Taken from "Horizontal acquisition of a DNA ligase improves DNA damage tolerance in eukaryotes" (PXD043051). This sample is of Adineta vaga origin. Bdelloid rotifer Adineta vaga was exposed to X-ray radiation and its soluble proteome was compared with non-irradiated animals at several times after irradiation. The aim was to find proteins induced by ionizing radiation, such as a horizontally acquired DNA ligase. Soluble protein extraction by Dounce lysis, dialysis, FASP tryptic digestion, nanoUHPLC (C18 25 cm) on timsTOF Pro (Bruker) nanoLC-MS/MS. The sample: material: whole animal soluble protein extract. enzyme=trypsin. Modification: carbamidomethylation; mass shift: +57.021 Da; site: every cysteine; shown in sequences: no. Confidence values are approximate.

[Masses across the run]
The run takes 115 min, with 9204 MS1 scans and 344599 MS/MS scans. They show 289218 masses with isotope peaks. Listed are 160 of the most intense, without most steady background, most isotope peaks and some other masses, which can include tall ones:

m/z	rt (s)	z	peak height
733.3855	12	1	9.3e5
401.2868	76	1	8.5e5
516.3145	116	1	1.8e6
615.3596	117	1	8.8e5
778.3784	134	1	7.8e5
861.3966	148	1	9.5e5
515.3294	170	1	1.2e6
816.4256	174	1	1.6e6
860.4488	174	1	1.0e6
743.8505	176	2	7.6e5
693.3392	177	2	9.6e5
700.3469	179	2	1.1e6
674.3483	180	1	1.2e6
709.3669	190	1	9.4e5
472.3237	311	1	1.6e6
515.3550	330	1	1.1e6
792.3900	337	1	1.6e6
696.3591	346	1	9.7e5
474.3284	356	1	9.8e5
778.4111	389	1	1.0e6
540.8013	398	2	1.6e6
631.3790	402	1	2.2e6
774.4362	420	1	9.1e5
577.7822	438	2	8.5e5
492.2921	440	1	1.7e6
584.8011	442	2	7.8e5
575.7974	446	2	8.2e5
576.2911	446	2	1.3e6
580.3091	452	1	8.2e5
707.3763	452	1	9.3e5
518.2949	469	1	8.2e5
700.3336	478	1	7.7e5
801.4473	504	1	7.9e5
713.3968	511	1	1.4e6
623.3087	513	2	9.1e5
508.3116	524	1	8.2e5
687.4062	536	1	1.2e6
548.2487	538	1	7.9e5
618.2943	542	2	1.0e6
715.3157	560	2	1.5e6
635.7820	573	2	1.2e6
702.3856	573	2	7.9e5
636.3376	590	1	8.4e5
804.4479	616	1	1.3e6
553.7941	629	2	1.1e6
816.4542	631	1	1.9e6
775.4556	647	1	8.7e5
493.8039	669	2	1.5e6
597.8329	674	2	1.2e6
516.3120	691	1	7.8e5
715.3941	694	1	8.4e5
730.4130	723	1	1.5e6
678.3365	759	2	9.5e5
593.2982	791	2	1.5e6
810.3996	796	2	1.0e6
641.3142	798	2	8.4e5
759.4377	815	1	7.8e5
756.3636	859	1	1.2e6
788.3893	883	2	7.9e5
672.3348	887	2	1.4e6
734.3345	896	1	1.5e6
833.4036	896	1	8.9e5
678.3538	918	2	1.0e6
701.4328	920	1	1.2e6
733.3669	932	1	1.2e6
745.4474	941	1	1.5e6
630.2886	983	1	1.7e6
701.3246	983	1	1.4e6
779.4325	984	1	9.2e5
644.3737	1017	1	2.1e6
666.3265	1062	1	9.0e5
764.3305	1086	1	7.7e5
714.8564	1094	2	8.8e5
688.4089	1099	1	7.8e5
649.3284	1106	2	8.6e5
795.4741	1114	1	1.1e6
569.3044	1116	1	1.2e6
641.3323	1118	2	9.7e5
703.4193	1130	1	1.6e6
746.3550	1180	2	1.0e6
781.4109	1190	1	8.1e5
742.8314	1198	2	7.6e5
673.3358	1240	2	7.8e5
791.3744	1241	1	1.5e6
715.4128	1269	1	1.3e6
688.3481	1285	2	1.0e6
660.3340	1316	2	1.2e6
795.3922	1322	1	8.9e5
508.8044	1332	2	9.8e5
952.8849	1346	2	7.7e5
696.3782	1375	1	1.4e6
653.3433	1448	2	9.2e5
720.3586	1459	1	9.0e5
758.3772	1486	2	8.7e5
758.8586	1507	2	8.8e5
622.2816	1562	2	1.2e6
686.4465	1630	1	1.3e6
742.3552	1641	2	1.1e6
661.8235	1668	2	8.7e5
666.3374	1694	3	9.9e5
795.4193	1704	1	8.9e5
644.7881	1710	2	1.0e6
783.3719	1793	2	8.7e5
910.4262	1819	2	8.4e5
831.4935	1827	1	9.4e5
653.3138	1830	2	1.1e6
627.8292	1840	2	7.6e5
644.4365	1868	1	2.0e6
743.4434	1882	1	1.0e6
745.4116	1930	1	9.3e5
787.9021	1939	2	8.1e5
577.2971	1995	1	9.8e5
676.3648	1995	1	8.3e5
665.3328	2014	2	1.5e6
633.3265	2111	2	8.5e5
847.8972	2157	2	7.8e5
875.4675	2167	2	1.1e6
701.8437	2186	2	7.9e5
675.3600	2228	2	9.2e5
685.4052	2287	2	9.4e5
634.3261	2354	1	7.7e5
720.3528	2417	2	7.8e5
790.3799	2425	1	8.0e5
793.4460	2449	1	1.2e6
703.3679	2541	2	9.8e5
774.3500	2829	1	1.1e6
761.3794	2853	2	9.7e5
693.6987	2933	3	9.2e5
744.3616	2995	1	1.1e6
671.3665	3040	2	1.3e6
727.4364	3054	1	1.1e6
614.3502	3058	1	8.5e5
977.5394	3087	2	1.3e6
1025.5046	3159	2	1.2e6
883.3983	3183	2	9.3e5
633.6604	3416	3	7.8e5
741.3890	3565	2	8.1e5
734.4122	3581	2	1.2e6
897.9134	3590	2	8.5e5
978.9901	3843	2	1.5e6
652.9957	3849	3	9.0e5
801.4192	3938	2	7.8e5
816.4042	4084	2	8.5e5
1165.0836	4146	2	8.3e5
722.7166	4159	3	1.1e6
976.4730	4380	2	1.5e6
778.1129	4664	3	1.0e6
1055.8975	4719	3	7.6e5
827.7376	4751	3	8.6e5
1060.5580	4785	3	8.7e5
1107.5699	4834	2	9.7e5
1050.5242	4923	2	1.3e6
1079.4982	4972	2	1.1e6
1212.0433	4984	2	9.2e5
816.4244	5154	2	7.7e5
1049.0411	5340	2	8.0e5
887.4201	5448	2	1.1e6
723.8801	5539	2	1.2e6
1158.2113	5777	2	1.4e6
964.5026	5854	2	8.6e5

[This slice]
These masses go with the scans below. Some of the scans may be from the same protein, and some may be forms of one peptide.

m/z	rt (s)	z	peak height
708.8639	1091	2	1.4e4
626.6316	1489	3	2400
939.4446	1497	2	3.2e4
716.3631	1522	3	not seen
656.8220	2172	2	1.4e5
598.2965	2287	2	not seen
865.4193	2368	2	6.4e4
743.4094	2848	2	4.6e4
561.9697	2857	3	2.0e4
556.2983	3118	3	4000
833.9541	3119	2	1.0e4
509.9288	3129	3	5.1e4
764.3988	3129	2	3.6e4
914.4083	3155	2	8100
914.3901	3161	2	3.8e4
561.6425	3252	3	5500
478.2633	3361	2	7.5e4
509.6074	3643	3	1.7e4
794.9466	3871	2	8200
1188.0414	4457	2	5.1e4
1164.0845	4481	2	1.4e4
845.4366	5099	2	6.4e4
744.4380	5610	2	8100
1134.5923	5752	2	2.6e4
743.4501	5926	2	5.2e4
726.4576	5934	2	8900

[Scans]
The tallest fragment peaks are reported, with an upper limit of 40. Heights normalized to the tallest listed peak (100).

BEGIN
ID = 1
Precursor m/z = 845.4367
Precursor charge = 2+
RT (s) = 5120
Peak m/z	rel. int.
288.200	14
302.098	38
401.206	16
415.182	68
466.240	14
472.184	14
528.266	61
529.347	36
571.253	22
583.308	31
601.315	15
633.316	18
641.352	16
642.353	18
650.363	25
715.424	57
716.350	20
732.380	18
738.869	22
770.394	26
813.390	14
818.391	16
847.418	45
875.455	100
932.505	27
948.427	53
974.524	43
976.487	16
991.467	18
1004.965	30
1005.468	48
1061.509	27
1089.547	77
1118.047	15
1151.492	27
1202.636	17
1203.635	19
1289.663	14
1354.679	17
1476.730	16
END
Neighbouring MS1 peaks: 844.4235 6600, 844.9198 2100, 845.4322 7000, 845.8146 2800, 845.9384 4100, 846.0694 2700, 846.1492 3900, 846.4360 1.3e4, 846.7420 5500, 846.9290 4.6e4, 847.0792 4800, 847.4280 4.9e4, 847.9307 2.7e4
Annotated peaks: 288.20 y2 +LR, 529.35 y4 +QL, 715.42 y5 +W, 875.46 y6 +C, 974.52 y7 +V, 1089.55 y8 +D, 1202.64 y9 +L, 1289.66 y10 +S, 401.21 b4, 601.32 b6 +SL, 716.35 b7 +D, 583.31 b6-H2O, 1203.64 y9 isotope
ID: TIADSLDVCWQLLR - 99%
From: Vacuolar proton pump subunit B (EDS130_LOCUS17634, A0A814KS23, Adineta ricciae)

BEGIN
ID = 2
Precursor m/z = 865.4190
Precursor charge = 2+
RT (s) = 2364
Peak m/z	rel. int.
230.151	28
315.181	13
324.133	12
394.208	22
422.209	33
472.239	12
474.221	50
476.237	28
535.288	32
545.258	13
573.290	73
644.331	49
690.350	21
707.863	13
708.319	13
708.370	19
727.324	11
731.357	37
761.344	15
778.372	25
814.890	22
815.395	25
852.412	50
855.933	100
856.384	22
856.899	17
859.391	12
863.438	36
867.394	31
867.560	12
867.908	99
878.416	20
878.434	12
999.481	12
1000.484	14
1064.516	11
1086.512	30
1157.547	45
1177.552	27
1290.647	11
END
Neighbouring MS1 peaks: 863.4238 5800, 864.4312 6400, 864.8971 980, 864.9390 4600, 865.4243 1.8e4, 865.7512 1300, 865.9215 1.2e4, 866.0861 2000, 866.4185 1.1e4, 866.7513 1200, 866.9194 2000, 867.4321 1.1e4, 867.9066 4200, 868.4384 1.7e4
Annotated peaks: 1086.51 y9, 1157.55 y10 +A, 814.89 y14++, 230.15 b2 +TK, 474.22 b4 +ED, 573.29 b5 +V, 644.33 b6 +A, 856.90 p-NH3++, 472.24 internal-KEDV, 815.40 y14++ isotope
ID: TKEDVAAFYNVEESK - 80%; alternatively TKEDVAAYFNVEESK - 5%
From: a variant or close relative of Calcium-transporting ATPase (EDS130_LOCUS19693, A0A814NPH3, Adineta ricciae), if the peptide is right

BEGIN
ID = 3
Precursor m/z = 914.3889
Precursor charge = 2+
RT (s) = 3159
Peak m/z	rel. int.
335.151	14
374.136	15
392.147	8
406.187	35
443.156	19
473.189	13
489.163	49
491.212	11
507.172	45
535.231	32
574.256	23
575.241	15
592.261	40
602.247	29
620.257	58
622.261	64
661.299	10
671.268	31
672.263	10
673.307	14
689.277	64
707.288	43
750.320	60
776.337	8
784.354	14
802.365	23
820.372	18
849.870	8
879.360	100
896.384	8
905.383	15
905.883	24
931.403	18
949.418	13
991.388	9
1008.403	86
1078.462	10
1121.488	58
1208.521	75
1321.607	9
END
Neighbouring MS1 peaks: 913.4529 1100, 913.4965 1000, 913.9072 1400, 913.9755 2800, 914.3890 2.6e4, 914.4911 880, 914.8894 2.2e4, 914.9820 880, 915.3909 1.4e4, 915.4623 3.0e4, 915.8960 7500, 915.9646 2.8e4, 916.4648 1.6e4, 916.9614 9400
Annotated peaks: 335.15 y2 +CR, 406.19 y3 +A, 535.23 y4 +E, 622.26 y5 +S, 750.32 y6 +Q, 879.36 y7 +E, 1008.40 y8 +E, 1121.49 y9 +L, 1208.52 y10 +S, 1321.61 y11 +L, 661.30 y11++, 776.34 y13++ +DD, 849.87 y14++ +F, 392.15 b3 +EFD, 507.17 b4 +D, 620.26 b5 +L, 707.29 b6 +S, 820.37 b7 +L, 949.42 b8 +E, 1078.46 b9 +E, 991.39 y8-NH3, 374.14 b3-H2O, 489.16 b4-H2O, 602.25 b5-H2O, 689.28 b6-H2O, 802.37 b7-H2O, 931.40 b8-H2O, 592.26 a5, 905.38 p-H2O++, 905.88 p-NH3++, 491.21 internal-FDDL
ID: EFDDLSLEEQSEACR - 50%; alternatively EFDDLSIEEQSEACR - 50%
From: a variant or close relative of Calcium-transporting ATPase (EDS130_LOCUS19693, A0A814NPH3, Adineta ricciae)

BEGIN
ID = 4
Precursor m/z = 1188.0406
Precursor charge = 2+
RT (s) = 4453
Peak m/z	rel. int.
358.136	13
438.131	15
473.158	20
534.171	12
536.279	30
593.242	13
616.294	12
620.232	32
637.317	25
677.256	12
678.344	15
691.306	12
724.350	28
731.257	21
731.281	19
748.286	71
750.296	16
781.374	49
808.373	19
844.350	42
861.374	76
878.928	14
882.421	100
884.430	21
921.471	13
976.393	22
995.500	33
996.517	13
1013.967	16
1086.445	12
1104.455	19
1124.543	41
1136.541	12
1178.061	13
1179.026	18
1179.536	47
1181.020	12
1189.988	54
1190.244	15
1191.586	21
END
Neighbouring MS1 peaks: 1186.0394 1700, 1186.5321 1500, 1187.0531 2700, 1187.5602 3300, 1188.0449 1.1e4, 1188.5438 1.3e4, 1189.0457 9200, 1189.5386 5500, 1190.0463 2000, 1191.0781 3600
Annotated peaks: 536.28 y4, 637.32 y5 +T, 724.35 y6 +S, 781.37 y7 +G, 882.42 y8 +T, 1179.03 p-H2O++, 1179.54 p-NH3++
ID: ADANDFQIDQFEVTGSTYEPK - 90%
From: a variant or close relative of Calcium-transporting ATPase (EDS130_LOCUS19693, A0A814NPH3, Adineta ricciae)

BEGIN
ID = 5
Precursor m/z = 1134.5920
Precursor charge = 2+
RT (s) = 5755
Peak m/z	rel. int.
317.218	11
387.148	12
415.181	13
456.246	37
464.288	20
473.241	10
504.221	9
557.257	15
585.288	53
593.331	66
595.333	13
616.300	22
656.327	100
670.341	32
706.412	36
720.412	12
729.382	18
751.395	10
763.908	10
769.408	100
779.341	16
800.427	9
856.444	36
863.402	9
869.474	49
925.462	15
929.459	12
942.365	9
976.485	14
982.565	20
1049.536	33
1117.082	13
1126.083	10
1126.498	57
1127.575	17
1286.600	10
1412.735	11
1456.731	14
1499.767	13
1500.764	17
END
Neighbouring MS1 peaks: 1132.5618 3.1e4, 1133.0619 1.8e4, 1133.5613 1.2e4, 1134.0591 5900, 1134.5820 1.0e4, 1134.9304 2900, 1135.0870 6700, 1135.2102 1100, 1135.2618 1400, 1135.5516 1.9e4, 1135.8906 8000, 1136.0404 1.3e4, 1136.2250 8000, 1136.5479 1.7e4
Annotated peaks: 317.22 y3 +LGK, 464.29 y4 +F, 593.33 y5 +E, 706.41 y6 +L, 869.47 y7 +Y, 982.57 y8 +L, 1412.74 y12, 1499.77 y13 +S, 1049.54 y19++, 456.25 b5, 585.29 b6 +E, 656.33 b7 +A, 769.41 b8 +L, 856.44 b9 +S, 751.40 b8-H2O, 925.46 b10-H2O, 1126.08 p-NH3++, 415.18 internal-VGEE, 1500.76 y13 isotope
ID: AVVGEEALSSDDLLYLEFLGK - 99%
From: Vacuolar proton pump subunit B (EDS130_LOCUS17634, A0A814KS23, Adineta ricciae)

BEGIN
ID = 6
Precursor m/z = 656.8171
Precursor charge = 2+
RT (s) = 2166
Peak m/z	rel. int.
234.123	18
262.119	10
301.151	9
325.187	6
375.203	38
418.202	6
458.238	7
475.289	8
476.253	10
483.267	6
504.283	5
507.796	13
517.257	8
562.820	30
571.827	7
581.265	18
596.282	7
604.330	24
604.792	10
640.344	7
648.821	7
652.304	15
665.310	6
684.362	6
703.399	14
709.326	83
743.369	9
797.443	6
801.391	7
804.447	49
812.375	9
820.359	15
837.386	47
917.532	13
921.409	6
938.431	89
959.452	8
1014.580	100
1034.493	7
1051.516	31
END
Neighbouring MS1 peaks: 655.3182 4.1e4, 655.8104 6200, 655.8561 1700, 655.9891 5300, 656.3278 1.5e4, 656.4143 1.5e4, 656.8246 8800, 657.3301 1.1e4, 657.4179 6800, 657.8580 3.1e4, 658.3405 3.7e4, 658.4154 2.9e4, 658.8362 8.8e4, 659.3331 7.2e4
Annotated peaks: 418.20 y3 +ENR, 581.27 y4 +Y, 652.30 y5 +A, 709.33 y6 +G, 837.39 y7 +Q, 938.43 y8 +T, 1051.52 y9 +L, 262.12 b2 +NF, 375.20 b3 +L, 476.25 b4 +T, 820.36 y7-NH3, 921.41 y8-NH3, 1034.49 y9-NH3, 517.26 y9-H2O++, 458.24 b4-H2O, 234.12 a2
ID: NFLTQGAYENR - 99%
From: Vacuolar proton pump subunit B (EDS130_LOCUS17634, A0A814KS23, Adineta ricciae)

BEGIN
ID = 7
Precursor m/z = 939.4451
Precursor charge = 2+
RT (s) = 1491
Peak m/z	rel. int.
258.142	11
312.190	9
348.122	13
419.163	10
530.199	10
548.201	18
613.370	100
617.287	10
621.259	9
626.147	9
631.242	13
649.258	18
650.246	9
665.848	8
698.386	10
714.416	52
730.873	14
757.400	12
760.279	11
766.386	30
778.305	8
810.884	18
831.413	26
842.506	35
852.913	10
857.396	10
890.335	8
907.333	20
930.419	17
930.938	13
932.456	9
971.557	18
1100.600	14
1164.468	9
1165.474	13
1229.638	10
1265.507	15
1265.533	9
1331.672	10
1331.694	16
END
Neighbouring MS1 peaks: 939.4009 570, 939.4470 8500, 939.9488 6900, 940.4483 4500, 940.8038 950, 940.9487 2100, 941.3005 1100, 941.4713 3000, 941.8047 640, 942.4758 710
Annotated peaks: 613.37 y5, 714.42 y6 +T, 842.51 y7 +K, 971.56 y8 +E, 1100.60 y9 +E, 1229.64 y10 +E, 665.85 y11++ +T, 831.41 y14++ +MAE, 348.12 b3 +SEM, 419.16 b4 +A, 548.20 b5 +E, 649.26 b6 +T, 778.31 b7 +E, 907.33 b8 +E, 1164.47 b10 +EK, 1265.51 b11 +T, 258.14 y2-NH3, 530.20 b5-H2O, 631.24 b6-H2O, 760.28 b7-H2O, 857.40 b15-H2O++, 621.26 a6, 930.94 p-NH3++, 312.19 internal-TPL
ID: SEMAETEEEKTPLQQK - 99%
From: a variant or close relative of Calcium-transporting ATPase (EDS130_LOCUS19693, A0A814NPH3, Adineta ricciae)

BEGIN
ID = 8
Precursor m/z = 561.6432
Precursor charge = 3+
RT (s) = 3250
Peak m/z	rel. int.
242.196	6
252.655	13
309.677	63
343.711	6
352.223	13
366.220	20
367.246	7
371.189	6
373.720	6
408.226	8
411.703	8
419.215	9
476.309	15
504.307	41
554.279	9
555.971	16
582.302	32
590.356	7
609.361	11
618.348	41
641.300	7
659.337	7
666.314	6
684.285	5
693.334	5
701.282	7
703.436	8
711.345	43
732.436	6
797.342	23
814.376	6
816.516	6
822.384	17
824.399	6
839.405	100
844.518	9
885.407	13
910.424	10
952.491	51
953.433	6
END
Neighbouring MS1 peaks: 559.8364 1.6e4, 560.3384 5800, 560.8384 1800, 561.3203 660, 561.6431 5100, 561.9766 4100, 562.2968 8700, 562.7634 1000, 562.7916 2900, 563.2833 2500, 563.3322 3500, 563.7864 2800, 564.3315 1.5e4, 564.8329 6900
Annotated peaks: 582.30 y4, 711.35 y5 +E, 839.41 y6 +Q, 952.49 y7 +L, 367.25 b3 +RIP, 504.31 b4 +H, 252.66 b4++, 618.35 b5 +N, 309.68 b5++, 366.22 b6++ +I, 844.52 b7 +L, 693.33 y5-H2O, 822.38 y6-NH3, 242.20 a2, 476.31 a4, 590.36 a5, 555.97 p-NH3+++
ID: RIPHNILQEFYPR - 99%
From: Vacuolar proton pump subunit B (EDS130_LOCUS17634, A0A814KS23, Adineta ricciae)

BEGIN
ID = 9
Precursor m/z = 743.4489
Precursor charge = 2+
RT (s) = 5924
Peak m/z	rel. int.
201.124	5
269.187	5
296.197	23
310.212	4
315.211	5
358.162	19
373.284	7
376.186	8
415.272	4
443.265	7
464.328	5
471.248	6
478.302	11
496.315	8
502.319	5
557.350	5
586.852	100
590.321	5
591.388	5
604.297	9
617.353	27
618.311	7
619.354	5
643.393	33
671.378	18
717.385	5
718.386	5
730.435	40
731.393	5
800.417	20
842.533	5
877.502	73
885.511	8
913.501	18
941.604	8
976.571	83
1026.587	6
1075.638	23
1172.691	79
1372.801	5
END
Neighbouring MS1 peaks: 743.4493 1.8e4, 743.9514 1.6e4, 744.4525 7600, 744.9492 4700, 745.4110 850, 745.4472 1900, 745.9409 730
Annotated peaks: 373.28 y3 +LLK, 502.32 y4 +E, 617.35 y5 +D, 730.44 y6 +L, 877.50 y7 +F, 976.57 y8 +V, 1075.64 y9 +V, 1172.69 y10 +P, 586.85 y10++, 643.39 y11++ +L, 1372.80 y12 +S, 201.12 b2 +IS, 296.20 b3-H2O, 591.39 b6-H2O, 310.21 internal-LPV, 358.16 internal-LDE, 376.19 internal-FLD, 443.27 internal-PVVF, 471.25 internal-LDEL, 671.38 internal-PVVFLD
ID: ISLPVVFLDELLK - 99%
From: a variant or close relative of Calcium-transporting ATPase (EDS130_LOCUS19693, A0A814NPH3, Adineta ricciae)

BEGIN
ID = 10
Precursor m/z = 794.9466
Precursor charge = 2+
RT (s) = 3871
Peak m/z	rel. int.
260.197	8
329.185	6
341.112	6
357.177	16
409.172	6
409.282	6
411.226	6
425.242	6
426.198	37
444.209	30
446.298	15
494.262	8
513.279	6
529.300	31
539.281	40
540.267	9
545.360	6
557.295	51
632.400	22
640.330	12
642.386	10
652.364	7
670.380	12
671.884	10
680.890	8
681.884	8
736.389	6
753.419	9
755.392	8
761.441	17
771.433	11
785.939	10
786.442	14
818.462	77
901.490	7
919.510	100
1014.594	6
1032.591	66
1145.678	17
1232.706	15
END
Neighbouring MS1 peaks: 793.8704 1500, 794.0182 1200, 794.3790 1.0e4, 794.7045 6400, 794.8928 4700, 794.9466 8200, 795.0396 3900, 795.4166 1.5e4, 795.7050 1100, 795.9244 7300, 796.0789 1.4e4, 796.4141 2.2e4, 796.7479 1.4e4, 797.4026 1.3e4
Annotated peaks: 260.20 y2 +IK, 446.30 y4 +SV, 545.36 y5 +V, 632.40 y6 +S, 761.44 y7 +E, 818.46 y8 +G, 919.51 y9 +T, 1032.59 y10 +L, 1145.68 y11 +L, 1232.71 y12 +S, 680.89 y13++ +Q, 357.18 b3 +IDQ, 444.21 b4 +S, 557.30 b5 +L, 670.38 b6 +L, 771.43 b7 +T, 901.49 y9-H2O, 1014.59 y10-H2O, 671.88 y13-H2O++, 426.20 b4-H2O, 539.28 b5-H2O, 540.27 b5-NH3, 652.36 b6-H2O, 753.42 b7-H2O, 329.19 a3, 529.30 a5, 642.39 a6, 785.94 p-H2O++, 786.44 p-NH3++
ID: IDQSLLTGESVSVIK - 99%
From: a variant or close relative of Calcium-transporting ATPase (EDS130_LOCUS19693, A0A814NPH3, Adineta ricciae)

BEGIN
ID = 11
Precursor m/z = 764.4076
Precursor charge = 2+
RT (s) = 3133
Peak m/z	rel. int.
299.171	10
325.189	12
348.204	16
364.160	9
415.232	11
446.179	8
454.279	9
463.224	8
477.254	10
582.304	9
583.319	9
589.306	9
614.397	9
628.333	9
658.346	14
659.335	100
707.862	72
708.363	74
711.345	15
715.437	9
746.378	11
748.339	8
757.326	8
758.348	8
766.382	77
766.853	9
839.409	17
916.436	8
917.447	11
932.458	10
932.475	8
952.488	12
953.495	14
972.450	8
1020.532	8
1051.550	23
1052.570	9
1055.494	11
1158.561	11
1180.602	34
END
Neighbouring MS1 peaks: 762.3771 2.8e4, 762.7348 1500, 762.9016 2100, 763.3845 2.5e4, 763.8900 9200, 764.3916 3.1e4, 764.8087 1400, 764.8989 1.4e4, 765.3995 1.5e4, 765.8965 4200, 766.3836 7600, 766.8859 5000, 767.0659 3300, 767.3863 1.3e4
Relative to scan 8, this peptide measures about 155.11 Da lighter. Recurring here: scan 8's y4, y5, y6 and y7.
Annotated peaks: 582.30 y4, 711.35 y5 +E, 839.41 y6 +Q, 952.49 y7 +L, 1180.60 y9 +N[Deamidated]I, 659.34 y10++ +H, 707.86 y11++ +P, 348.20 b3 +IPH, 463.22 b4 +N[Deamidated], 708.36 y11++ isotope, 953.50 y7 isotope
ID: IPHN[Deamidated]ILQEFYPR - 98%
From: Vacuolar proton pump subunit B (EDS130_LOCUS17634, A0A814KS23, Adineta ricciae)

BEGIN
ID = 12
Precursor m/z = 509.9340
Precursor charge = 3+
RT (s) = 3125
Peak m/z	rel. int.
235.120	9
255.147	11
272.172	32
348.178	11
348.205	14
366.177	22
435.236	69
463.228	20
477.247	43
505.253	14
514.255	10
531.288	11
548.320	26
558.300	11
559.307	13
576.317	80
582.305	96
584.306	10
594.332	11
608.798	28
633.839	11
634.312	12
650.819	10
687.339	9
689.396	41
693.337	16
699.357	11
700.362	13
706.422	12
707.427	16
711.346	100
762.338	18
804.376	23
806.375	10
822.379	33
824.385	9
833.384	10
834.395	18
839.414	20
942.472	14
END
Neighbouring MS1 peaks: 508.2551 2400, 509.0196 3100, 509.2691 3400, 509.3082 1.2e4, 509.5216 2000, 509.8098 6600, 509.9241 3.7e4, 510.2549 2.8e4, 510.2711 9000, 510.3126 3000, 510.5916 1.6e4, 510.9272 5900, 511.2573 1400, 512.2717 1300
The same neutral mass as scan 11, in a different charge state and at about the same time. Recurring here: that scan's b3, b4, y4, y5 and y6.
Annotated peaks: 272.17 y2 +PR, 435.24 y3 +Y, 582.31 y4 +F, 711.35 y5 +E, 839.41 y6 +Q, 348.21 b3 +IPH, 463.23 b4 +N[Deamidated], 576.32 b5 +I, 689.40 b6 +L, 255.15 y2-NH3, 693.34 y5-H2O, 822.38 y6-NH3, 650.82 y10-NH3++, 699.36 y11-NH3++, 558.30 b5-H2O, 548.32 a5, 235.12 internal-PH, 366.18 internal-HN[Deamidated]I
ID: IPHN[Deamidated]ILQEFYPR - 98%
From: Vacuolar proton pump subunit B (EDS130_LOCUS17634, A0A814KS23, Adineta ricciae)

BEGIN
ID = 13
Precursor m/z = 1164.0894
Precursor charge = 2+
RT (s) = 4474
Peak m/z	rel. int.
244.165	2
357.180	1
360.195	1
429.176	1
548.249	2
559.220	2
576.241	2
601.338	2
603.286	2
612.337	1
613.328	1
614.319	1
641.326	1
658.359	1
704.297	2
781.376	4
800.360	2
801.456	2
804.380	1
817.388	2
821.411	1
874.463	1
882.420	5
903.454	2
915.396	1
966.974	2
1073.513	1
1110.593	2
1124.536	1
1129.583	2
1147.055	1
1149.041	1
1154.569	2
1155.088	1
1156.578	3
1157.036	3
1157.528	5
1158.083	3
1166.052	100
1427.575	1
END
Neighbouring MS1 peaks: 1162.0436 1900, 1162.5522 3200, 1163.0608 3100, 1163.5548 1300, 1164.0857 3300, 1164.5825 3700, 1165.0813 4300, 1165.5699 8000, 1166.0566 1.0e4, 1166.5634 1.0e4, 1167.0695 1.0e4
Annotated peaks: 244.17 y2 +PK, 781.38 y7, 882.42 y8 +T, 1124.54 y10 +EI, 1155.09 p-H2O++
ID: ASGKDIQIDQFEITGSTYEPK - 60%
From: a variant or close relative of Calcium-transporting ATPase (EDS130_LOCUS19693, A0A814NPH3, Adineta ricciae), if the peptide is right

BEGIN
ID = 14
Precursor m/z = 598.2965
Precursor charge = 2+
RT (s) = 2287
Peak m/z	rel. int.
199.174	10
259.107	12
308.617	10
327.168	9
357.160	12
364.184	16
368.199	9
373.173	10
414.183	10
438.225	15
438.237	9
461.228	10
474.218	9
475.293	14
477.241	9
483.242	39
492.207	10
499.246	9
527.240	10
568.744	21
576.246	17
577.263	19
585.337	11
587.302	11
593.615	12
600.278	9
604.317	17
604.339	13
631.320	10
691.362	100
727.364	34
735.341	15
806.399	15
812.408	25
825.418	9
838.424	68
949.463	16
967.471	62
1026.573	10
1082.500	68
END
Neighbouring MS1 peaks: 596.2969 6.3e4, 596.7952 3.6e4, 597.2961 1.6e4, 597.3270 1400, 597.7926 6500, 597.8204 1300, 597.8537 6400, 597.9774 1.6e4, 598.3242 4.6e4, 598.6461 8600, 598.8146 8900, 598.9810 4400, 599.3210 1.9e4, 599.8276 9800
Annotated peaks: 475.29 y4, 604.34 y5 +E, 691.36 y6 +S, 838.42 y7 +F, 967.47 y8 +E, 1082.50 y9 +D, 587.30 y5-NH3, 949.46 y8-H2O, 492.21 internal-FSEQ
ID: LDEFSEQLSK - 99%
From: a variant or close relative of Calcium-transporting ATPase (EDS130_LOCUS19693, A0A814NPH3, Adineta ricciae)

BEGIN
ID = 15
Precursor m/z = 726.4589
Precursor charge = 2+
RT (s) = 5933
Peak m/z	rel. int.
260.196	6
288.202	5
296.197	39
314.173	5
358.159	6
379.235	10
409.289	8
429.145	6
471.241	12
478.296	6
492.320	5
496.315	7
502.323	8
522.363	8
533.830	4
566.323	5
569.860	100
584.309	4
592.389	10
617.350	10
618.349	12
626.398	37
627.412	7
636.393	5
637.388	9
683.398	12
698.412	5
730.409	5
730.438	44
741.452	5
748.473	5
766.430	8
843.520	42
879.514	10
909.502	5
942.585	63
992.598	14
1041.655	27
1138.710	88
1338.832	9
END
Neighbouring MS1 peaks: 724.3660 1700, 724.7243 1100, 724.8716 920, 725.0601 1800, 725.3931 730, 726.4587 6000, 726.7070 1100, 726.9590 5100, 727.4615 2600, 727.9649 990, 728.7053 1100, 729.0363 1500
Annotated peaks: 260.20 y2 +LK, 502.32 y4 +EL, 617.35 y5 +D, 730.44 y6 +L, 843.52 y7 +L, 942.59 y8 +V, 1041.66 y9 +V, 1138.71 y10 +P, 569.86 y10++, 626.40 y11++ +L, 1338.83 y12 +S, 296.20 b3-H2O, 492.32 b5-H2O, 358.16 internal-LDE, 522.36 internal-PVVLL, 637.39 internal-PVVLLD
ID: ISLPVVLLDELLK - 99%
From: a variant or close relative of Calcium-transporting ATPase (EDS130_LOCUS19693, A0A814NPH3, Adineta ricciae)

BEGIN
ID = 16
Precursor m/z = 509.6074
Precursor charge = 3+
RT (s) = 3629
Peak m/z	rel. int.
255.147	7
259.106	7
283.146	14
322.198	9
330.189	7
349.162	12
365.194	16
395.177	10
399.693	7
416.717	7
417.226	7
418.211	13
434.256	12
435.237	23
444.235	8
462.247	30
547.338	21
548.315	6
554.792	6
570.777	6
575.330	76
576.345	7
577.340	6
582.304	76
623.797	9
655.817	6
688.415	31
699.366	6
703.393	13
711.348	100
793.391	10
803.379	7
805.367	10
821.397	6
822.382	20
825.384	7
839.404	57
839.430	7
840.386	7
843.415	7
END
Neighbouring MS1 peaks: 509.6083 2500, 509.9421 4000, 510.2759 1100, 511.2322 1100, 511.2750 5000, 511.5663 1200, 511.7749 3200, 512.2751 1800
Against scan 12, this peptide measures about 0.98 Da lighter. Shared peaks include scan 12's y3, y4, y5 and y6. Moved by the same mass: that scan's b4 to 462.25, b5 to 575.33, b6 to 688.42.
Annotated peaks: 435.24 y3 +YPR, 582.30 y4 +F, 711.35 y5 +E, 839.40 y6 +Q, 462.25 b4, 575.33 b5 +I, 688.42 b6 +L, 255.15 y2-NH3, 417.23 y3-H2O, 418.21 y3-NH3, 283.15 y4-NH3++, 821.40 y6-H2O, 822.38 y6-NH3, 330.19 b3-H2O, 444.24 b4-H2O, 547.34 a5, 349.16 internal-PHN, 365.19 internal-HNI, 703.39 internal-PHNILQ
ID: IPHNILQEFYPR - 99%
From: Vacuolar proton pump subunit B (EDS130_LOCUS17634, A0A814KS23, Adineta ricciae)

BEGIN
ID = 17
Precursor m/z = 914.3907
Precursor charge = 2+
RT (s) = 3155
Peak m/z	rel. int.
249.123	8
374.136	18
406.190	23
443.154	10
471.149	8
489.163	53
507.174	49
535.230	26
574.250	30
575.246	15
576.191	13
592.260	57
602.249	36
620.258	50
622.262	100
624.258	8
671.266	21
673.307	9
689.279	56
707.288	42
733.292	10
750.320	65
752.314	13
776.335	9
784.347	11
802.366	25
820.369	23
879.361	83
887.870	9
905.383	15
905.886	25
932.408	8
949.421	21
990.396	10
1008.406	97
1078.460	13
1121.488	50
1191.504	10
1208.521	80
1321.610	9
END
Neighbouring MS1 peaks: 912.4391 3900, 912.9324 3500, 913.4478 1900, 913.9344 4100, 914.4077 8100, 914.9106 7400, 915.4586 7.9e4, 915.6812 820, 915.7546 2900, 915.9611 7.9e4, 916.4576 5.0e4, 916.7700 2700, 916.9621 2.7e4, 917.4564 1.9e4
Annotated peaks: 406.19 y3 +ACR, 535.23 y4 +E, 622.26 y5 +S, 750.32 y6 +Q, 879.36 y7 +E, 1008.41 y8 +E, 1121.49 y9 +L, 1208.52 y10 +S, 1321.61 y11 +L, 776.34 y13++ +DD, 507.17 b4, 620.26 b5 +L, 707.29 b6 +S, 820.37 b7 +L, 949.42 b8 +E, 1078.46 b9 +E, 733.29 y6-NH3, 990.40 y8-H2O, 1191.50 y10-NH3, 374.14 b3-H2O, 489.16 b4-H2O, 602.25 b5-H2O, 689.28 b6-H2O, 802.37 b7-H2O, 249.12 a2, 592.26 a5, 905.38 p-H2O++, 905.89 p-NH3++
ID: EFDDLSLEEQSEACR - 50%; alternatively EFDDLSIEEQSEACR - 50%
From: a variant or close relative of Calcium-transporting ATPase (EDS130_LOCUS19693, A0A814NPH3, Adineta ricciae)

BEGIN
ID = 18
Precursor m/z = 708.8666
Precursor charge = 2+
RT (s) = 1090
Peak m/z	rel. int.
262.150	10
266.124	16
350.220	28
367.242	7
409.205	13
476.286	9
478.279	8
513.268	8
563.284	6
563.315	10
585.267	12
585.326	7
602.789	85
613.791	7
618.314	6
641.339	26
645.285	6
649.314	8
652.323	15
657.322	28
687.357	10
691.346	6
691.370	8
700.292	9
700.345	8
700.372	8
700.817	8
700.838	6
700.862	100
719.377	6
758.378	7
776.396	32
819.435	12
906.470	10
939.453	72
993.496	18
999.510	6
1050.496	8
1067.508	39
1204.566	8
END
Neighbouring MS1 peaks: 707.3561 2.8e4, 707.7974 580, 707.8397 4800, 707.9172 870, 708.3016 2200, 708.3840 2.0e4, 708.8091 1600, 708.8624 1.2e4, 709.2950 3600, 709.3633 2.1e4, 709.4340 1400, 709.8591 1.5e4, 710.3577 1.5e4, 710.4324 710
Annotated peaks: 618.31 y6, 719.38 y7 +T, 776.40 y8 +G, 939.45 y9 +Y, 1067.51 y10 +Q, 1204.57 y11 +H, 602.79 y11++, 652.32 y12++ +V, 350.22 b3 +LVH, 478.28 b4 +Q, 641.34 b5 +Y, 758.38 y8-H2O, 1050.50 y10-NH3, 700.35 p-NH3++, 266.12 internal-HQ
ID: LVHQYGTGGDTLR - 99%
From: a variant or close relative of Calcium-transporting ATPase (EDS130_LOCUS19693, A0A814NPH3, Adineta ricciae)

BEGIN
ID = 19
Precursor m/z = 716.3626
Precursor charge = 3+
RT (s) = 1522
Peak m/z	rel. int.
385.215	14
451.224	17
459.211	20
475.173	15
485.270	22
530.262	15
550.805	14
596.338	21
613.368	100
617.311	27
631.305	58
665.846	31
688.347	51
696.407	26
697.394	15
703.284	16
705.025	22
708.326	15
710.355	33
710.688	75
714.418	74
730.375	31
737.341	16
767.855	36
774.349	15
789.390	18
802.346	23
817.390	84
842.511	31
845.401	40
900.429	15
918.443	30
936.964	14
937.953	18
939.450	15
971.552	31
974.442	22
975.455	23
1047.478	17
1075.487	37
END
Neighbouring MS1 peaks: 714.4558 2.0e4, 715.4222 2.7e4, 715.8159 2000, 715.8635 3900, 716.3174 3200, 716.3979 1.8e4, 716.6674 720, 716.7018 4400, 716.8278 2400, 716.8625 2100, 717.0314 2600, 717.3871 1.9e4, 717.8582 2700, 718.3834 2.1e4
Against scan 7, this peptide measures about 269.19 Da heavier. The peaks in common include that scan's y5, y6, y7, y8 and y11++. Moved by the same mass: that scan's b3 to 617.31 (b5 here), b4 to 688.35 (b6 here), b5 to 817.39 (b7 here), b6 to 918.44 (b8 here), b7 to 1047.48 (b9 here).
Annotated peaks: 613.37 y5, 714.42 y6 +T, 842.51 y7 +K, 971.55 y8 +E, 550.81 y9++ +E, 665.85 y11++ +TE, 730.38 y12++ +E, 939.45 y16++, 617.31 b5, 688.35 b6 +A, 817.39 b7 +E, 918.44 b8 +T, 1047.48 b9 +E, 767.86 b13++, 936.96 b16++ +PLQ, 596.34 y5-NH3, 696.41 y6-H2O, 697.39 y6-NH3, 900.43 b8-H2O, 708.33 b12-H2O++, 710.36 p-H2O+++, 710.69 p-NH3+++
ID: IRSEMAETEEEKTPLQQK - 99%
From: a variant or close relative of Calcium-transporting ATPase (EDS130_LOCUS19693, A0A814NPH3, Adineta ricciae)

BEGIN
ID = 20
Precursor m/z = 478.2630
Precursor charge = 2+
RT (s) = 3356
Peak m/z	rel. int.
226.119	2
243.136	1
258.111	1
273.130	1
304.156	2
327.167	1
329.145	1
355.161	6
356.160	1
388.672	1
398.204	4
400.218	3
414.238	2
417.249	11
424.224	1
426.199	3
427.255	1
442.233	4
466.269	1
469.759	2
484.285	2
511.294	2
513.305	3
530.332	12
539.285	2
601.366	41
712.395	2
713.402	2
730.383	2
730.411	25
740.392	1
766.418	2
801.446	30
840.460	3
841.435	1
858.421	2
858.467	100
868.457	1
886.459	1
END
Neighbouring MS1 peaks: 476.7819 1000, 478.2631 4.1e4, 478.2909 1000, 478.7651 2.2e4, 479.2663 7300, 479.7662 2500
Annotated peaks: 417.25 y3 +IER, 530.33 y4 +I, 601.37 y5 +A, 730.41 y6 +E, 414.24 y7++ +P, 226.12 b3 +GAP, 355.16 b4 +E, 426.20 b5 +A, 539.29 b6 +I, 400.22 y3-NH3, 513.31 y4-NH3, 712.40 y6-H2O, 327.17 a4, 398.20 a5, 469.76 p-NH3++, 243.14 internal-IE, 427.26 internal-EAII
ID: GAPEAIIER - 99%
From: a variant or close relative of Calcium-transporting ATPase (EDS130_LOCUS19693, A0A814NPH3, Adineta ricciae)

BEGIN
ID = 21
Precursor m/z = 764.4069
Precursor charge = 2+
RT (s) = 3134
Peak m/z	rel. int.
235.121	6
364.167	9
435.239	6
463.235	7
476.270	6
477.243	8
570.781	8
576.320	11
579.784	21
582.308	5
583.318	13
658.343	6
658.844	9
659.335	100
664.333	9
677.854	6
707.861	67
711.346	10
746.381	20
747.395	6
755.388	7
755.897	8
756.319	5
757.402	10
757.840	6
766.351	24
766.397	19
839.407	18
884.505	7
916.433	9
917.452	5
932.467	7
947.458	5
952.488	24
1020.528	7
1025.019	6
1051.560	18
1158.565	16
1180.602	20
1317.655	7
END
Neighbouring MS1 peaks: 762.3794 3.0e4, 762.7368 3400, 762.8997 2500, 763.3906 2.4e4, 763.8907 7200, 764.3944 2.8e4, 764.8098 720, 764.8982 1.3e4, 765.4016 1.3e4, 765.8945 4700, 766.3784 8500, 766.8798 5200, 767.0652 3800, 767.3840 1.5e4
The same precursor as scan 11 and at about the same time. Recurring here: that scan's b4, y4, y5, y6, y7, y9, y10++ and y11++.
Annotated peaks: 435.24 y3 +YPR, 582.31 y4 +F, 711.35 y5 +E, 839.41 y6 +Q, 952.49 y7 +L, 1180.60 y9 +N[Deamidated]I, 1317.66 y10 +H, 659.34 y10++, 707.86 y11++ +P, 463.24 b4, 576.32 b5 +I, 755.39 p-H2O++, 755.90 p-NH3++, 235.12 internal-PH
ID: IPHN[Deamidated]ILQEFYPR - 99%
From: Vacuolar proton pump subunit B (EDS130_LOCUS17634, A0A814KS23, Adineta ricciae)

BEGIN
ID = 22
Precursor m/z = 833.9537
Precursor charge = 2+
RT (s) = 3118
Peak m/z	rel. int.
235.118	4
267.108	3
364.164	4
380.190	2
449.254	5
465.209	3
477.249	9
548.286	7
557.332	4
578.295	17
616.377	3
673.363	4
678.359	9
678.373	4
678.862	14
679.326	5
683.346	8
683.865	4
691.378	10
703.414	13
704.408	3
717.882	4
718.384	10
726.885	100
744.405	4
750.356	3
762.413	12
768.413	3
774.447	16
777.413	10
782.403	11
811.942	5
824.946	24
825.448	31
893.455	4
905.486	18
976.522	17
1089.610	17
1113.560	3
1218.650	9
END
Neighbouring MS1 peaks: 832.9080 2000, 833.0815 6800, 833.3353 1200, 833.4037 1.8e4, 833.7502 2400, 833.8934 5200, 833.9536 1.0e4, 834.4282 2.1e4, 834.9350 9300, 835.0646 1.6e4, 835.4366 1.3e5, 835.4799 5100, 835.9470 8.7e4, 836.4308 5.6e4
Annotated peaks: 616.38 y5, 703.41 y6 +S, 774.45 y7 +A, 905.49 y8 +M, 976.52 y9 +A, 1089.61 y10 +L, 1218.65 y11 +E, 678.36 y12++ +H, 726.89 y13++ +P, 777.41 y14++ +T, 449.25 b4, 578.30 b5 +E, 691.38 b6 +L, 762.41 b7 +A, 893.46 b8 +M, 717.88 y13-H2O++, 768.41 y14-H2O++, 673.36 b6-H2O, 744.41 b7-H2O, 824.95 p-H2O++, 235.12 internal-PH, 267.11 internal-HE, 364.16 internal-PHE, 465.21 internal-TPHE, 477.25 internal-PHEL, 548.29 internal-PHELA, 679.33 internal-PHELAM, 678.86 y12++ isotope, 825.45 p-H2O++ isotope
ID: LTPHELAMASNTIIR - 99%
From: a variant or close relative of Calcium-transporting ATPase (EDS130_LOCUS19693, A0A814NPH3, Adineta ricciae)

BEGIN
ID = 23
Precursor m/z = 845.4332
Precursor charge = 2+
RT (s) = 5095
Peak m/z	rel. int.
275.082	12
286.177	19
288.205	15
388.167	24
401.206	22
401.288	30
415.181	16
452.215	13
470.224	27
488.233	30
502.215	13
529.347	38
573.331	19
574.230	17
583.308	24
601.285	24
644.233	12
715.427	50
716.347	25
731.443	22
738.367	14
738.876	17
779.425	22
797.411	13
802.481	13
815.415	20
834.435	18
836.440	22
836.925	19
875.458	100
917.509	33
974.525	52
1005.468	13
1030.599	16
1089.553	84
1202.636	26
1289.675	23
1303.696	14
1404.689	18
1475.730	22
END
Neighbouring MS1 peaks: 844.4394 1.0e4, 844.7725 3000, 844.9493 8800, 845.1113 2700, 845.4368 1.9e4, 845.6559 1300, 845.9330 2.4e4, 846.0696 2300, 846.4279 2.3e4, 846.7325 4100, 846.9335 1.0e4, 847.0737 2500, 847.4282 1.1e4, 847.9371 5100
Same precursor as scan 1 and at about the same time. Shared peaks include that scan's y2, y4, y5, y6, y7, y8, y9 and y10.
Annotated peaks: 288.21 y2 +LR, 401.29 y3 +L, 529.35 y4 +Q, 715.43 y5 +W, 875.46 y6 +C, 974.53 y7 +V, 1089.55 y8 +D, 1202.64 y9 +L, 1289.68 y10 +S, 1404.69 y11 +D, 1475.73 y12 +A, 738.37 y12++, 286.18 b3 +TIA, 401.21 b4 +D, 488.23 b5 +S, 716.35 b7 +LD, 815.42 b8 +V, 470.22 b5-H2O, 583.31 b6-H2O, 797.41 b8-H2O, 836.93 p-NH3++
ID: TIADSLDVCWQLLR - 99%
From: Vacuolar proton pump subunit B (EDS130_LOCUS17634, A0A814KS23, Adineta ricciae)

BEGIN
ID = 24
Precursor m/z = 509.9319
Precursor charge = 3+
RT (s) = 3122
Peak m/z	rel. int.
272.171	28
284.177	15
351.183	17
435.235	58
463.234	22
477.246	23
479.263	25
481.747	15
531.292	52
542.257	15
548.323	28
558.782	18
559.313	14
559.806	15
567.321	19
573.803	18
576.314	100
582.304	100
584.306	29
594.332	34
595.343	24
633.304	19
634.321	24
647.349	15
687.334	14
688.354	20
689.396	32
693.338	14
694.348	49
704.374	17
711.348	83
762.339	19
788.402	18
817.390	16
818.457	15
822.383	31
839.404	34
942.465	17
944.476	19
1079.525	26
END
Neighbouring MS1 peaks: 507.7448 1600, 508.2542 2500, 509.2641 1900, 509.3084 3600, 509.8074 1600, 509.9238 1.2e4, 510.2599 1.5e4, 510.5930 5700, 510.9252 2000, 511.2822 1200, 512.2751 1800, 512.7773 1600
The same precursor as scan 12 and at about the same time. The peaks in common include scan 12's b4, b5, b6, y2, y3, y4, y5 and y6.
Annotated peaks: 272.17 y2 +PR, 435.24 y3 +Y, 582.30 y4 +F, 711.35 y5 +E, 839.40 y6 +Q, 463.23 b4, 576.31 b5 +I, 689.40 b6 +L, 693.34 y5-H2O, 822.38 y6-NH3, 548.32 a5, 479.26 internal-HN[Deamidated]IL, 704.37 internal-PHN[Deamidated]ILQ
ID: IPHN[Deamidated]ILQEFYPR - 85%
From: Vacuolar proton pump subunit B (EDS130_LOCUS17634, A0A814KS23, Adineta ricciae)

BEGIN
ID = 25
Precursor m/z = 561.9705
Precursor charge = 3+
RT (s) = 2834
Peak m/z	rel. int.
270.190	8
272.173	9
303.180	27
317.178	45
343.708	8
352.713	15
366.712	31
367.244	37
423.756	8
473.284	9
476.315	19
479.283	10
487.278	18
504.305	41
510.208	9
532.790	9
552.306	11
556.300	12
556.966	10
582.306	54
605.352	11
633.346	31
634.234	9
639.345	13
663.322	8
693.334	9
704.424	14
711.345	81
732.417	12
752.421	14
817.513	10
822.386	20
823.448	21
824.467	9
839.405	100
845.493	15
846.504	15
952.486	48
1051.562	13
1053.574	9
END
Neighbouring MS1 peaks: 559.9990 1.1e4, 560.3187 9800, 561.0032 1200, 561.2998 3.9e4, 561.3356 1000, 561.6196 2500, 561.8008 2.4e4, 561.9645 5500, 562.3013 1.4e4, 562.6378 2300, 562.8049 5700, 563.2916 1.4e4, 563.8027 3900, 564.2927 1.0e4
Against scan 8, this peptide measures about 0.98 Da heavier. The peaks in common include scan 8's b3, b4, y4, y5, y6 and y7. Shifted by that mass, divided by the ion's charge: scan 8's b6++ to 366.71, b7 to 845.49.
Annotated peaks: 272.17 y2 +PR, 582.31 y4 +FY, 711.35 y5 +E, 839.41 y6 +Q, 952.49 y7 +L, 270.19 b2 +RI, 367.24 b3 +P, 504.31 b4 +H, 732.42 b6 +N[Deamidated]I, 366.71 b6++, 845.49 b7 +L, 487.28 b8++ +Q, 693.33 y5-H2O, 822.39 y6-NH3, 704.42 a6, 556.30 p-NH3+++
ID: RIPHN[Deamidated]ILQEFYPR - 90%
From: Vacuolar proton pump subunit B (EDS130_LOCUS17634, A0A814KS23, Adineta ricciae)

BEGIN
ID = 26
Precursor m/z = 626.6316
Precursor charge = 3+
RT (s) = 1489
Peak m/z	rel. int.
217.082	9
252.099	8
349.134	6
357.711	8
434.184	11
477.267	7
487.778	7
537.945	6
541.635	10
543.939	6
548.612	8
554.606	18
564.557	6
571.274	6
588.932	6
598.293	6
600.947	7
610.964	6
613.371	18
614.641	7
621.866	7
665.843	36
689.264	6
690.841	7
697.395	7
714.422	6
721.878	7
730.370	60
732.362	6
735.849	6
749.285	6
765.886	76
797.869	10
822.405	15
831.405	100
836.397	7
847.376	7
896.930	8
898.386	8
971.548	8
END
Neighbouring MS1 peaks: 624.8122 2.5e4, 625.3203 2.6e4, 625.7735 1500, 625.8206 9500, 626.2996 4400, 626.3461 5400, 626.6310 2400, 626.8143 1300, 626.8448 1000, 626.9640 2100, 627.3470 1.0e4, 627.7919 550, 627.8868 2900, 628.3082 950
Same neutral mass as scan 7, at another charge and at about the same time. Shared peaks include that scan's y5, y6, y8, y11++ and y14++.
Annotated peaks: 613.37 y5, 714.42 y6 +T, 357.71 y6++, 971.55 y8 +EK, 665.84 y11++ +TEE, 730.37 y12++ +E, 765.89 y13++ +A, 831.41 y14++ +M, 554.61 y14+++, 217.08 b2 +SE, 697.40 y6-NH3, 477.27 y8-H2O++, 822.41 y14-H2O++
ID: SEMAETEEEKTPLQQK - 90%
From: a variant or close relative of Calcium-transporting ATPase (EDS130_LOCUS19693, A0A814NPH3, Adineta ricciae)

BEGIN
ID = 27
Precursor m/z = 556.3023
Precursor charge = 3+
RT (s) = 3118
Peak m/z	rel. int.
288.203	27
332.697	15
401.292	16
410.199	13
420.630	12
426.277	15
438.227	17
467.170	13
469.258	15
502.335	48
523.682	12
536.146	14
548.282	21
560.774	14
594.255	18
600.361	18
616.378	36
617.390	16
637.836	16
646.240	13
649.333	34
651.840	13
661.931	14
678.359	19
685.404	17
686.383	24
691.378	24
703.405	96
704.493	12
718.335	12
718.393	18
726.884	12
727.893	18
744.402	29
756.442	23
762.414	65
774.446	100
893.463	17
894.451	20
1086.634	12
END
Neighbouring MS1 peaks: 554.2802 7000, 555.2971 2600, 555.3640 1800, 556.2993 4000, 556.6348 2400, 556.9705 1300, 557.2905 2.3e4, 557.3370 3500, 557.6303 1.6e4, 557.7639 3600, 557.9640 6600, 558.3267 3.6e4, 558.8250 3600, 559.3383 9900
The same neutral mass as scan 22, in a different charge state and at about the same time. Recurring here: scan 22's b6, b7, b8, y5, y6, y7, y12++ and y13++.
Annotated peaks: 288.20 y2 +IR, 401.29 y3 +I, 502.34 y4 +T, 616.38 y5 +N, 703.41 y6 +S, 774.45 y7 +A, 678.36 y12++, 726.88 y13++ +P, 691.38 b6, 762.41 b7 +A, 893.46 b8 +M, 685.40 y6-H2O, 686.38 y6-NH3, 756.44 y7-H2O, 744.40 b7-H2O, 438.23 b8-H2O++, 548.28 internal-PHELA
ID: LTPHELAMASNTIIR - 99%
From: a variant or close relative of Calcium-transporting ATPase (EDS130_LOCUS19693, A0A814NPH3, Adineta ricciae)

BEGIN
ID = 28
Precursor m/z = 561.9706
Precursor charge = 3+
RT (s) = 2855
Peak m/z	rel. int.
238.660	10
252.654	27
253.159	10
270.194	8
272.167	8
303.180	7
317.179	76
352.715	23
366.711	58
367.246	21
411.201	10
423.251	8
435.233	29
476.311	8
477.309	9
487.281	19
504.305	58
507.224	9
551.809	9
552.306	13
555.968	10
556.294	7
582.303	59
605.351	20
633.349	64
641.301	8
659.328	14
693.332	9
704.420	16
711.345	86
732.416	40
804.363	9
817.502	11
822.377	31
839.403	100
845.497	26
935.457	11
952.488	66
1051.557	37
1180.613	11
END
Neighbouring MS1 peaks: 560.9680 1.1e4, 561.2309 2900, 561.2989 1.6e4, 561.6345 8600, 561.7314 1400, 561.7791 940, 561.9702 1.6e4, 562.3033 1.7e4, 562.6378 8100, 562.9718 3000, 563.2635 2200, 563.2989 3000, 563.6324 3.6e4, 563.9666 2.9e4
Same precursor as scan 25 and at about the same time. The peaks in common include that scan's b6++, b7, b8++, y2, y4, y5, y6 and y7.
Annotated peaks: 272.17 y2 +PR, 435.23 y3 +Y, 582.30 y4 +F, 711.35 y5 +E, 839.40 y6 +Q, 952.49 y7 +L, 1180.61 y9 +N[Deamidated]I, 659.33 y10++ +H, 270.19 b2 +RI, 367.25 b3 +P, 504.31 b4 +H, 252.65 b4++, 732.42 b6 +N[Deamidated]I, 366.71 b6++, 845.50 b7 +L, 423.25 b7++, 487.28 b8++ +Q, 551.81 b9++ +E, 693.33 y5-H2O, 822.38 y6-NH3, 411.20 y6-H2O++, 935.46 y7-NH3, 476.31 a4, 704.42 a6, 817.50 a7, 555.97 p-H2O+++, 556.29 p-NH3+++
ID: RIPHN[Deamidated]ILQEFYPR - 90%
From: Vacuolar proton pump subunit B (EDS130_LOCUS17634, A0A814KS23, Adineta ricciae)

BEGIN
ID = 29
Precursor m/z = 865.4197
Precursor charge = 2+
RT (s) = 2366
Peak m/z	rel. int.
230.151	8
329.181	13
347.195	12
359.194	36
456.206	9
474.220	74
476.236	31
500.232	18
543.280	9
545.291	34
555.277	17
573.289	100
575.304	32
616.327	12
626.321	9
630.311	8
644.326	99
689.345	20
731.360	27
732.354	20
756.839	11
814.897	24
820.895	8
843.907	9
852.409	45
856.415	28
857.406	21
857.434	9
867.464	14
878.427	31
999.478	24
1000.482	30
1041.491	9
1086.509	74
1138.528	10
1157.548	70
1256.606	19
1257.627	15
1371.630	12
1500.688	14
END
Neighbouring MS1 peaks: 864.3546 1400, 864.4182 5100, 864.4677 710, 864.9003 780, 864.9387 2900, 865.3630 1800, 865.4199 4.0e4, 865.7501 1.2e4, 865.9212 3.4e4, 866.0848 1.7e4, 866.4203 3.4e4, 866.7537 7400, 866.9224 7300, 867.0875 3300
Annotated peaks: 1086.51 y9, 1157.55 y10 +A, 1256.61 y11 +V, 1371.63 y12 +D, 1500.69 y13 +E, 814.90 y14++ +K, 230.15 b2 +TK, 359.19 b3 +E, 474.22 b4 +D, 573.29 b5 +V, 644.33 b6 +A, 456.21 b4-H2O, 555.28 b5-H2O, 626.32 b6-H2O, 545.29 a5, 616.33 a6, 856.42 p-H2O++
ID: TKEDVAAFYNVEESK - 75%; alternatively TKEDVAAYFNVEESK - 15%
From: a variant or close relative of Calcium-transporting ATPase (EDS130_LOCUS19693, A0A814NPH3, Adineta ricciae), if the peptide is right

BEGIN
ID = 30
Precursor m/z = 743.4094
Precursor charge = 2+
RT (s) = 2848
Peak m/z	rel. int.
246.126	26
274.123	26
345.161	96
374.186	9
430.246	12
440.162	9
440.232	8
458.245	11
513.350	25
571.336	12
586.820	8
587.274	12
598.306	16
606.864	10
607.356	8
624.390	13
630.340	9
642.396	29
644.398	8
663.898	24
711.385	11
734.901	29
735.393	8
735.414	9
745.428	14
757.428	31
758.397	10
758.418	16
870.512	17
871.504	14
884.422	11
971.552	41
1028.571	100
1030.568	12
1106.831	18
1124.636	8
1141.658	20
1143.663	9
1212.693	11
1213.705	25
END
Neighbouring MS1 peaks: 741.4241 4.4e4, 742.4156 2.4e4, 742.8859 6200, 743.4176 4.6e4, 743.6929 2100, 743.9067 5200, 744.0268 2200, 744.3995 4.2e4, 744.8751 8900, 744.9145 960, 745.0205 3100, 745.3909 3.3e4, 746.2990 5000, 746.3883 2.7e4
Annotated peaks: 513.35 y4, 642.40 y5 +E, 757.43 y6 +D, 870.51 y7 +I, 971.55 y8 +T, 1028.57 y9 +G, 1141.66 y10 +L, 571.34 y10++, 1212.69 y11 +A, 274.12 b2 +CL, 345.16 b3 +A, 458.25 b4 +L, 624.39 y5-H2O, 1124.64 y10-NH3, 440.23 b4-H2O, 598.31 b6-H2O, 711.39 b7-H2O, 246.13 a2, 734.90 p-NH3++
ID: CLALGTIDEPLRK - 99%
From: a variant or close relative of Calcium-transporting ATPase (EDS130_LOCUS19693, A0A814NPH3, Adineta ricciae)

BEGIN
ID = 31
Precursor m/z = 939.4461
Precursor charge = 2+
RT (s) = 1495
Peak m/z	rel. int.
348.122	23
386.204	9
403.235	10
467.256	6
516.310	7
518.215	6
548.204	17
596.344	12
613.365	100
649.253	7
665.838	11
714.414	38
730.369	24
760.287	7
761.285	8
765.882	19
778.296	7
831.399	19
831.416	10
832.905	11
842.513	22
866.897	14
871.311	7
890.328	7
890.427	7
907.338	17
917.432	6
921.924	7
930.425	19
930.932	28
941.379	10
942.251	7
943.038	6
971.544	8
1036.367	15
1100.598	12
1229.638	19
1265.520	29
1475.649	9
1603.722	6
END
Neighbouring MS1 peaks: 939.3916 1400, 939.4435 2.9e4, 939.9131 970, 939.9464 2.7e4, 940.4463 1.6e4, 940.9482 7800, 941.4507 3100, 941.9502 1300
The same precursor as scan 7 and at about the same time. The peaks in common include that scan's y5, y6, y7, y8, y9, y10, y11++ and y14++.
Annotated peaks: 403.24 y3 +QQK, 516.31 y4 +L, 613.37 y5 +P, 714.41 y6 +T, 842.51 y7 +K, 971.54 y8 +E, 1100.60 y9 +E, 1229.64 y10 +E, 665.84 y11++ +T, 730.37 y12++ +E, 765.88 y13++ +A, 831.40 y14++ +M, 348.12 b3 +SEM, 548.20 b5 +AE, 649.25 b6 +T, 778.30 b7 +E, 907.34 b8 +E, 1036.37 b9 +E, 1265.52 b11 +KT, 1475.65 b13 +PL, 1603.72 b14 +Q, 386.20 y3-NH3, 596.34 y5-NH3, 760.29 b7-H2O, 930.43 p-H2O++, 930.93 p-NH3++
ID: SEMAETEEEKTPLQQK - 99%
From: a variant or close relative of Calcium-transporting ATPase (EDS130_LOCUS19693, A0A814NPH3, Adineta ricciae)

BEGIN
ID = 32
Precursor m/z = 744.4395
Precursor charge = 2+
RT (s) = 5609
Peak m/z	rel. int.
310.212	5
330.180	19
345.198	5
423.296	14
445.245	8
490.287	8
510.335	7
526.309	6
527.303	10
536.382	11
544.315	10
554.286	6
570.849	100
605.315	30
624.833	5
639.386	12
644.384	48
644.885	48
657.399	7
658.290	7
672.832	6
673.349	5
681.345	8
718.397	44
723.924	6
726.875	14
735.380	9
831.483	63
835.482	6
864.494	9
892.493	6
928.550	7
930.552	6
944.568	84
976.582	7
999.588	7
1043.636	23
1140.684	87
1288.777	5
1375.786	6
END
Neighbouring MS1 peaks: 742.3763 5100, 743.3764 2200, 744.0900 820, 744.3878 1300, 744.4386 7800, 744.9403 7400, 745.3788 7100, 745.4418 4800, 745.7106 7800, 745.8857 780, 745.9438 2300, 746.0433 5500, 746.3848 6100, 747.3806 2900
Annotated peaks: 490.29 y4, 605.32 y5 +D, 718.40 y6 +L, 831.48 y7 +L, 944.57 y8 +I, 1043.64 y9 +V, 1140.68 y10 +P, 570.85 y10++, 644.38 y11++ +F, 445.25 b4, 544.32 b5 +V, 657.40 b6 +I, 330.18 b3-H2O, 639.39 b6-H2O, 310.21 internal-PVI, 423.30 internal-PVIL, 536.38 internal-PVILL, 644.89 y11++ isotope
ID: ISFPVILLDETLK - 99%
From: a variant or close relative of Calcium-transporting ATPase (EDS130_LOCUS19693, A0A814NPH3, Adineta ricciae)

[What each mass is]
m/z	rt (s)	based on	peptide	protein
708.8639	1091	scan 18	LVHQYGTGGDTLR	a variant or close relative of Calcium-transporting ATPase (A0A814NPH3)
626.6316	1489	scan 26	SEMAETEEEKTPLQQK	a variant or close relative of Calcium-transporting ATPase (A0A814NPH3)
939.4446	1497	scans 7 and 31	SEMAETEEEKTPLQQK	a variant or close relative of Calcium-transporting ATPase (A0A814NPH3)
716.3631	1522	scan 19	IRSEMAETEEEKTPLQQK	a variant or close relative of Calcium-transporting ATPase (A0A814NPH3)
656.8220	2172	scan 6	NFLTQGAYENR	Vacuolar proton pump subunit B (A0A814KS23)
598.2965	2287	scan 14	LDEFSEQLSK	a variant or close relative of Calcium-transporting ATPase (A0A814NPH3)
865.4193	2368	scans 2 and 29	TKEDVAAFYNVEESK (uncertain)	a variant or close relative of Calcium-transporting ATPase (A0A814NPH3), if the peptide is right
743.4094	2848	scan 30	CLALGTIDEPLRK	a variant or close relative of Calcium-transporting ATPase (A0A814NPH3)
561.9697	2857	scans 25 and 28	RIPHN[Deamidated]ILQEFYPR	Vacuolar proton pump subunit B (A0A814KS23)
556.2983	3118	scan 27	LTPHELAMASNTIIR	a variant or close relative of Calcium-transporting ATPase (A0A814NPH3)
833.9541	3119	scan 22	LTPHELAMASNTIIR	a variant or close relative of Calcium-transporting ATPase (A0A814NPH3)
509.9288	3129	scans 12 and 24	IPHN[Deamidated]ILQEFYPR	Vacuolar proton pump subunit B (A0A814KS23)
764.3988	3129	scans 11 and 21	IPHN[Deamidated]ILQEFYPR	Vacuolar proton pump subunit B (A0A814KS23)
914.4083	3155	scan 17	EFDDLSLEEQSEACR (I or L uncertain)	a variant or close relative of Calcium-transporting ATPase (A0A814NPH3)
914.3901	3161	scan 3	EFDDLSLEEQSEACR (I or L uncertain)	a variant or close relative of Calcium-transporting ATPase (A0A814NPH3)
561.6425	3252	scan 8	RIPHNILQEFYPR	Vacuolar proton pump subunit B (A0A814KS23)
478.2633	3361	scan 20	GAPEAIIER	a variant or close relative of Calcium-transporting ATPase (A0A814NPH3)
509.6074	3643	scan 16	IPHNILQEFYPR	Vacuolar proton pump subunit B (A0A814KS23)
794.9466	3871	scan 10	IDQSLLTGESVSVIK	a variant or close relative of Calcium-transporting ATPase (A0A814NPH3)
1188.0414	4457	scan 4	ADANDFQIDQFEVTGSTYEPK	a variant or close relative of Calcium-transporting ATPase (A0A814NPH3)
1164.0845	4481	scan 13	ASGKDIQIDQFEITGSTYEPK (uncertain)	a variant or close relative of Calcium-transporting ATPase (A0A814NPH3), if the peptide is right
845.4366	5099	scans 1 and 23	TIADSLDVCWQLLR	Vacuolar proton pump subunit B (A0A814KS23)
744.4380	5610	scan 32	ISFPVILLDETLK	a variant or close relative of Calcium-transporting ATPase (A0A814NPH3)
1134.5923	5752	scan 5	AVVGEEALSSDDLLYLEFLGK	Vacuolar proton pump subunit B (A0A814KS23)
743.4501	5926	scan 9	ISLPVVFLDELLK	a variant or close relative of Calcium-transporting ATPase (A0A814NPH3)
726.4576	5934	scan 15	ISLPVVLLDELLK	a variant or close relative of Calcium-transporting ATPase (A0A814NPH3)

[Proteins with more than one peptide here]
- Scans 1, 5, 6, 8, 11, 12, 16, 21, 23, 24, 25 and 28: 5 peptides of Vacuolar proton pump subunit B (EDS130_LOCUS17634, A0A814KS23, Adineta ricciae). These scans cover residues 453-473, 477-501 and 510-522 of its 538 residues.
- Scans 3, 4, 7, 9, 10, 14, 15, 17, 18, 19, 20, 22, 26, 27, 30, 31 and 32: 13 peptides of Calcium-transporting ATPase (EDS130_LOCUS19693, A0A814NPH3, Adineta ricciae) or of its close relatives. Scans 2, 13 and 29 may belong here too.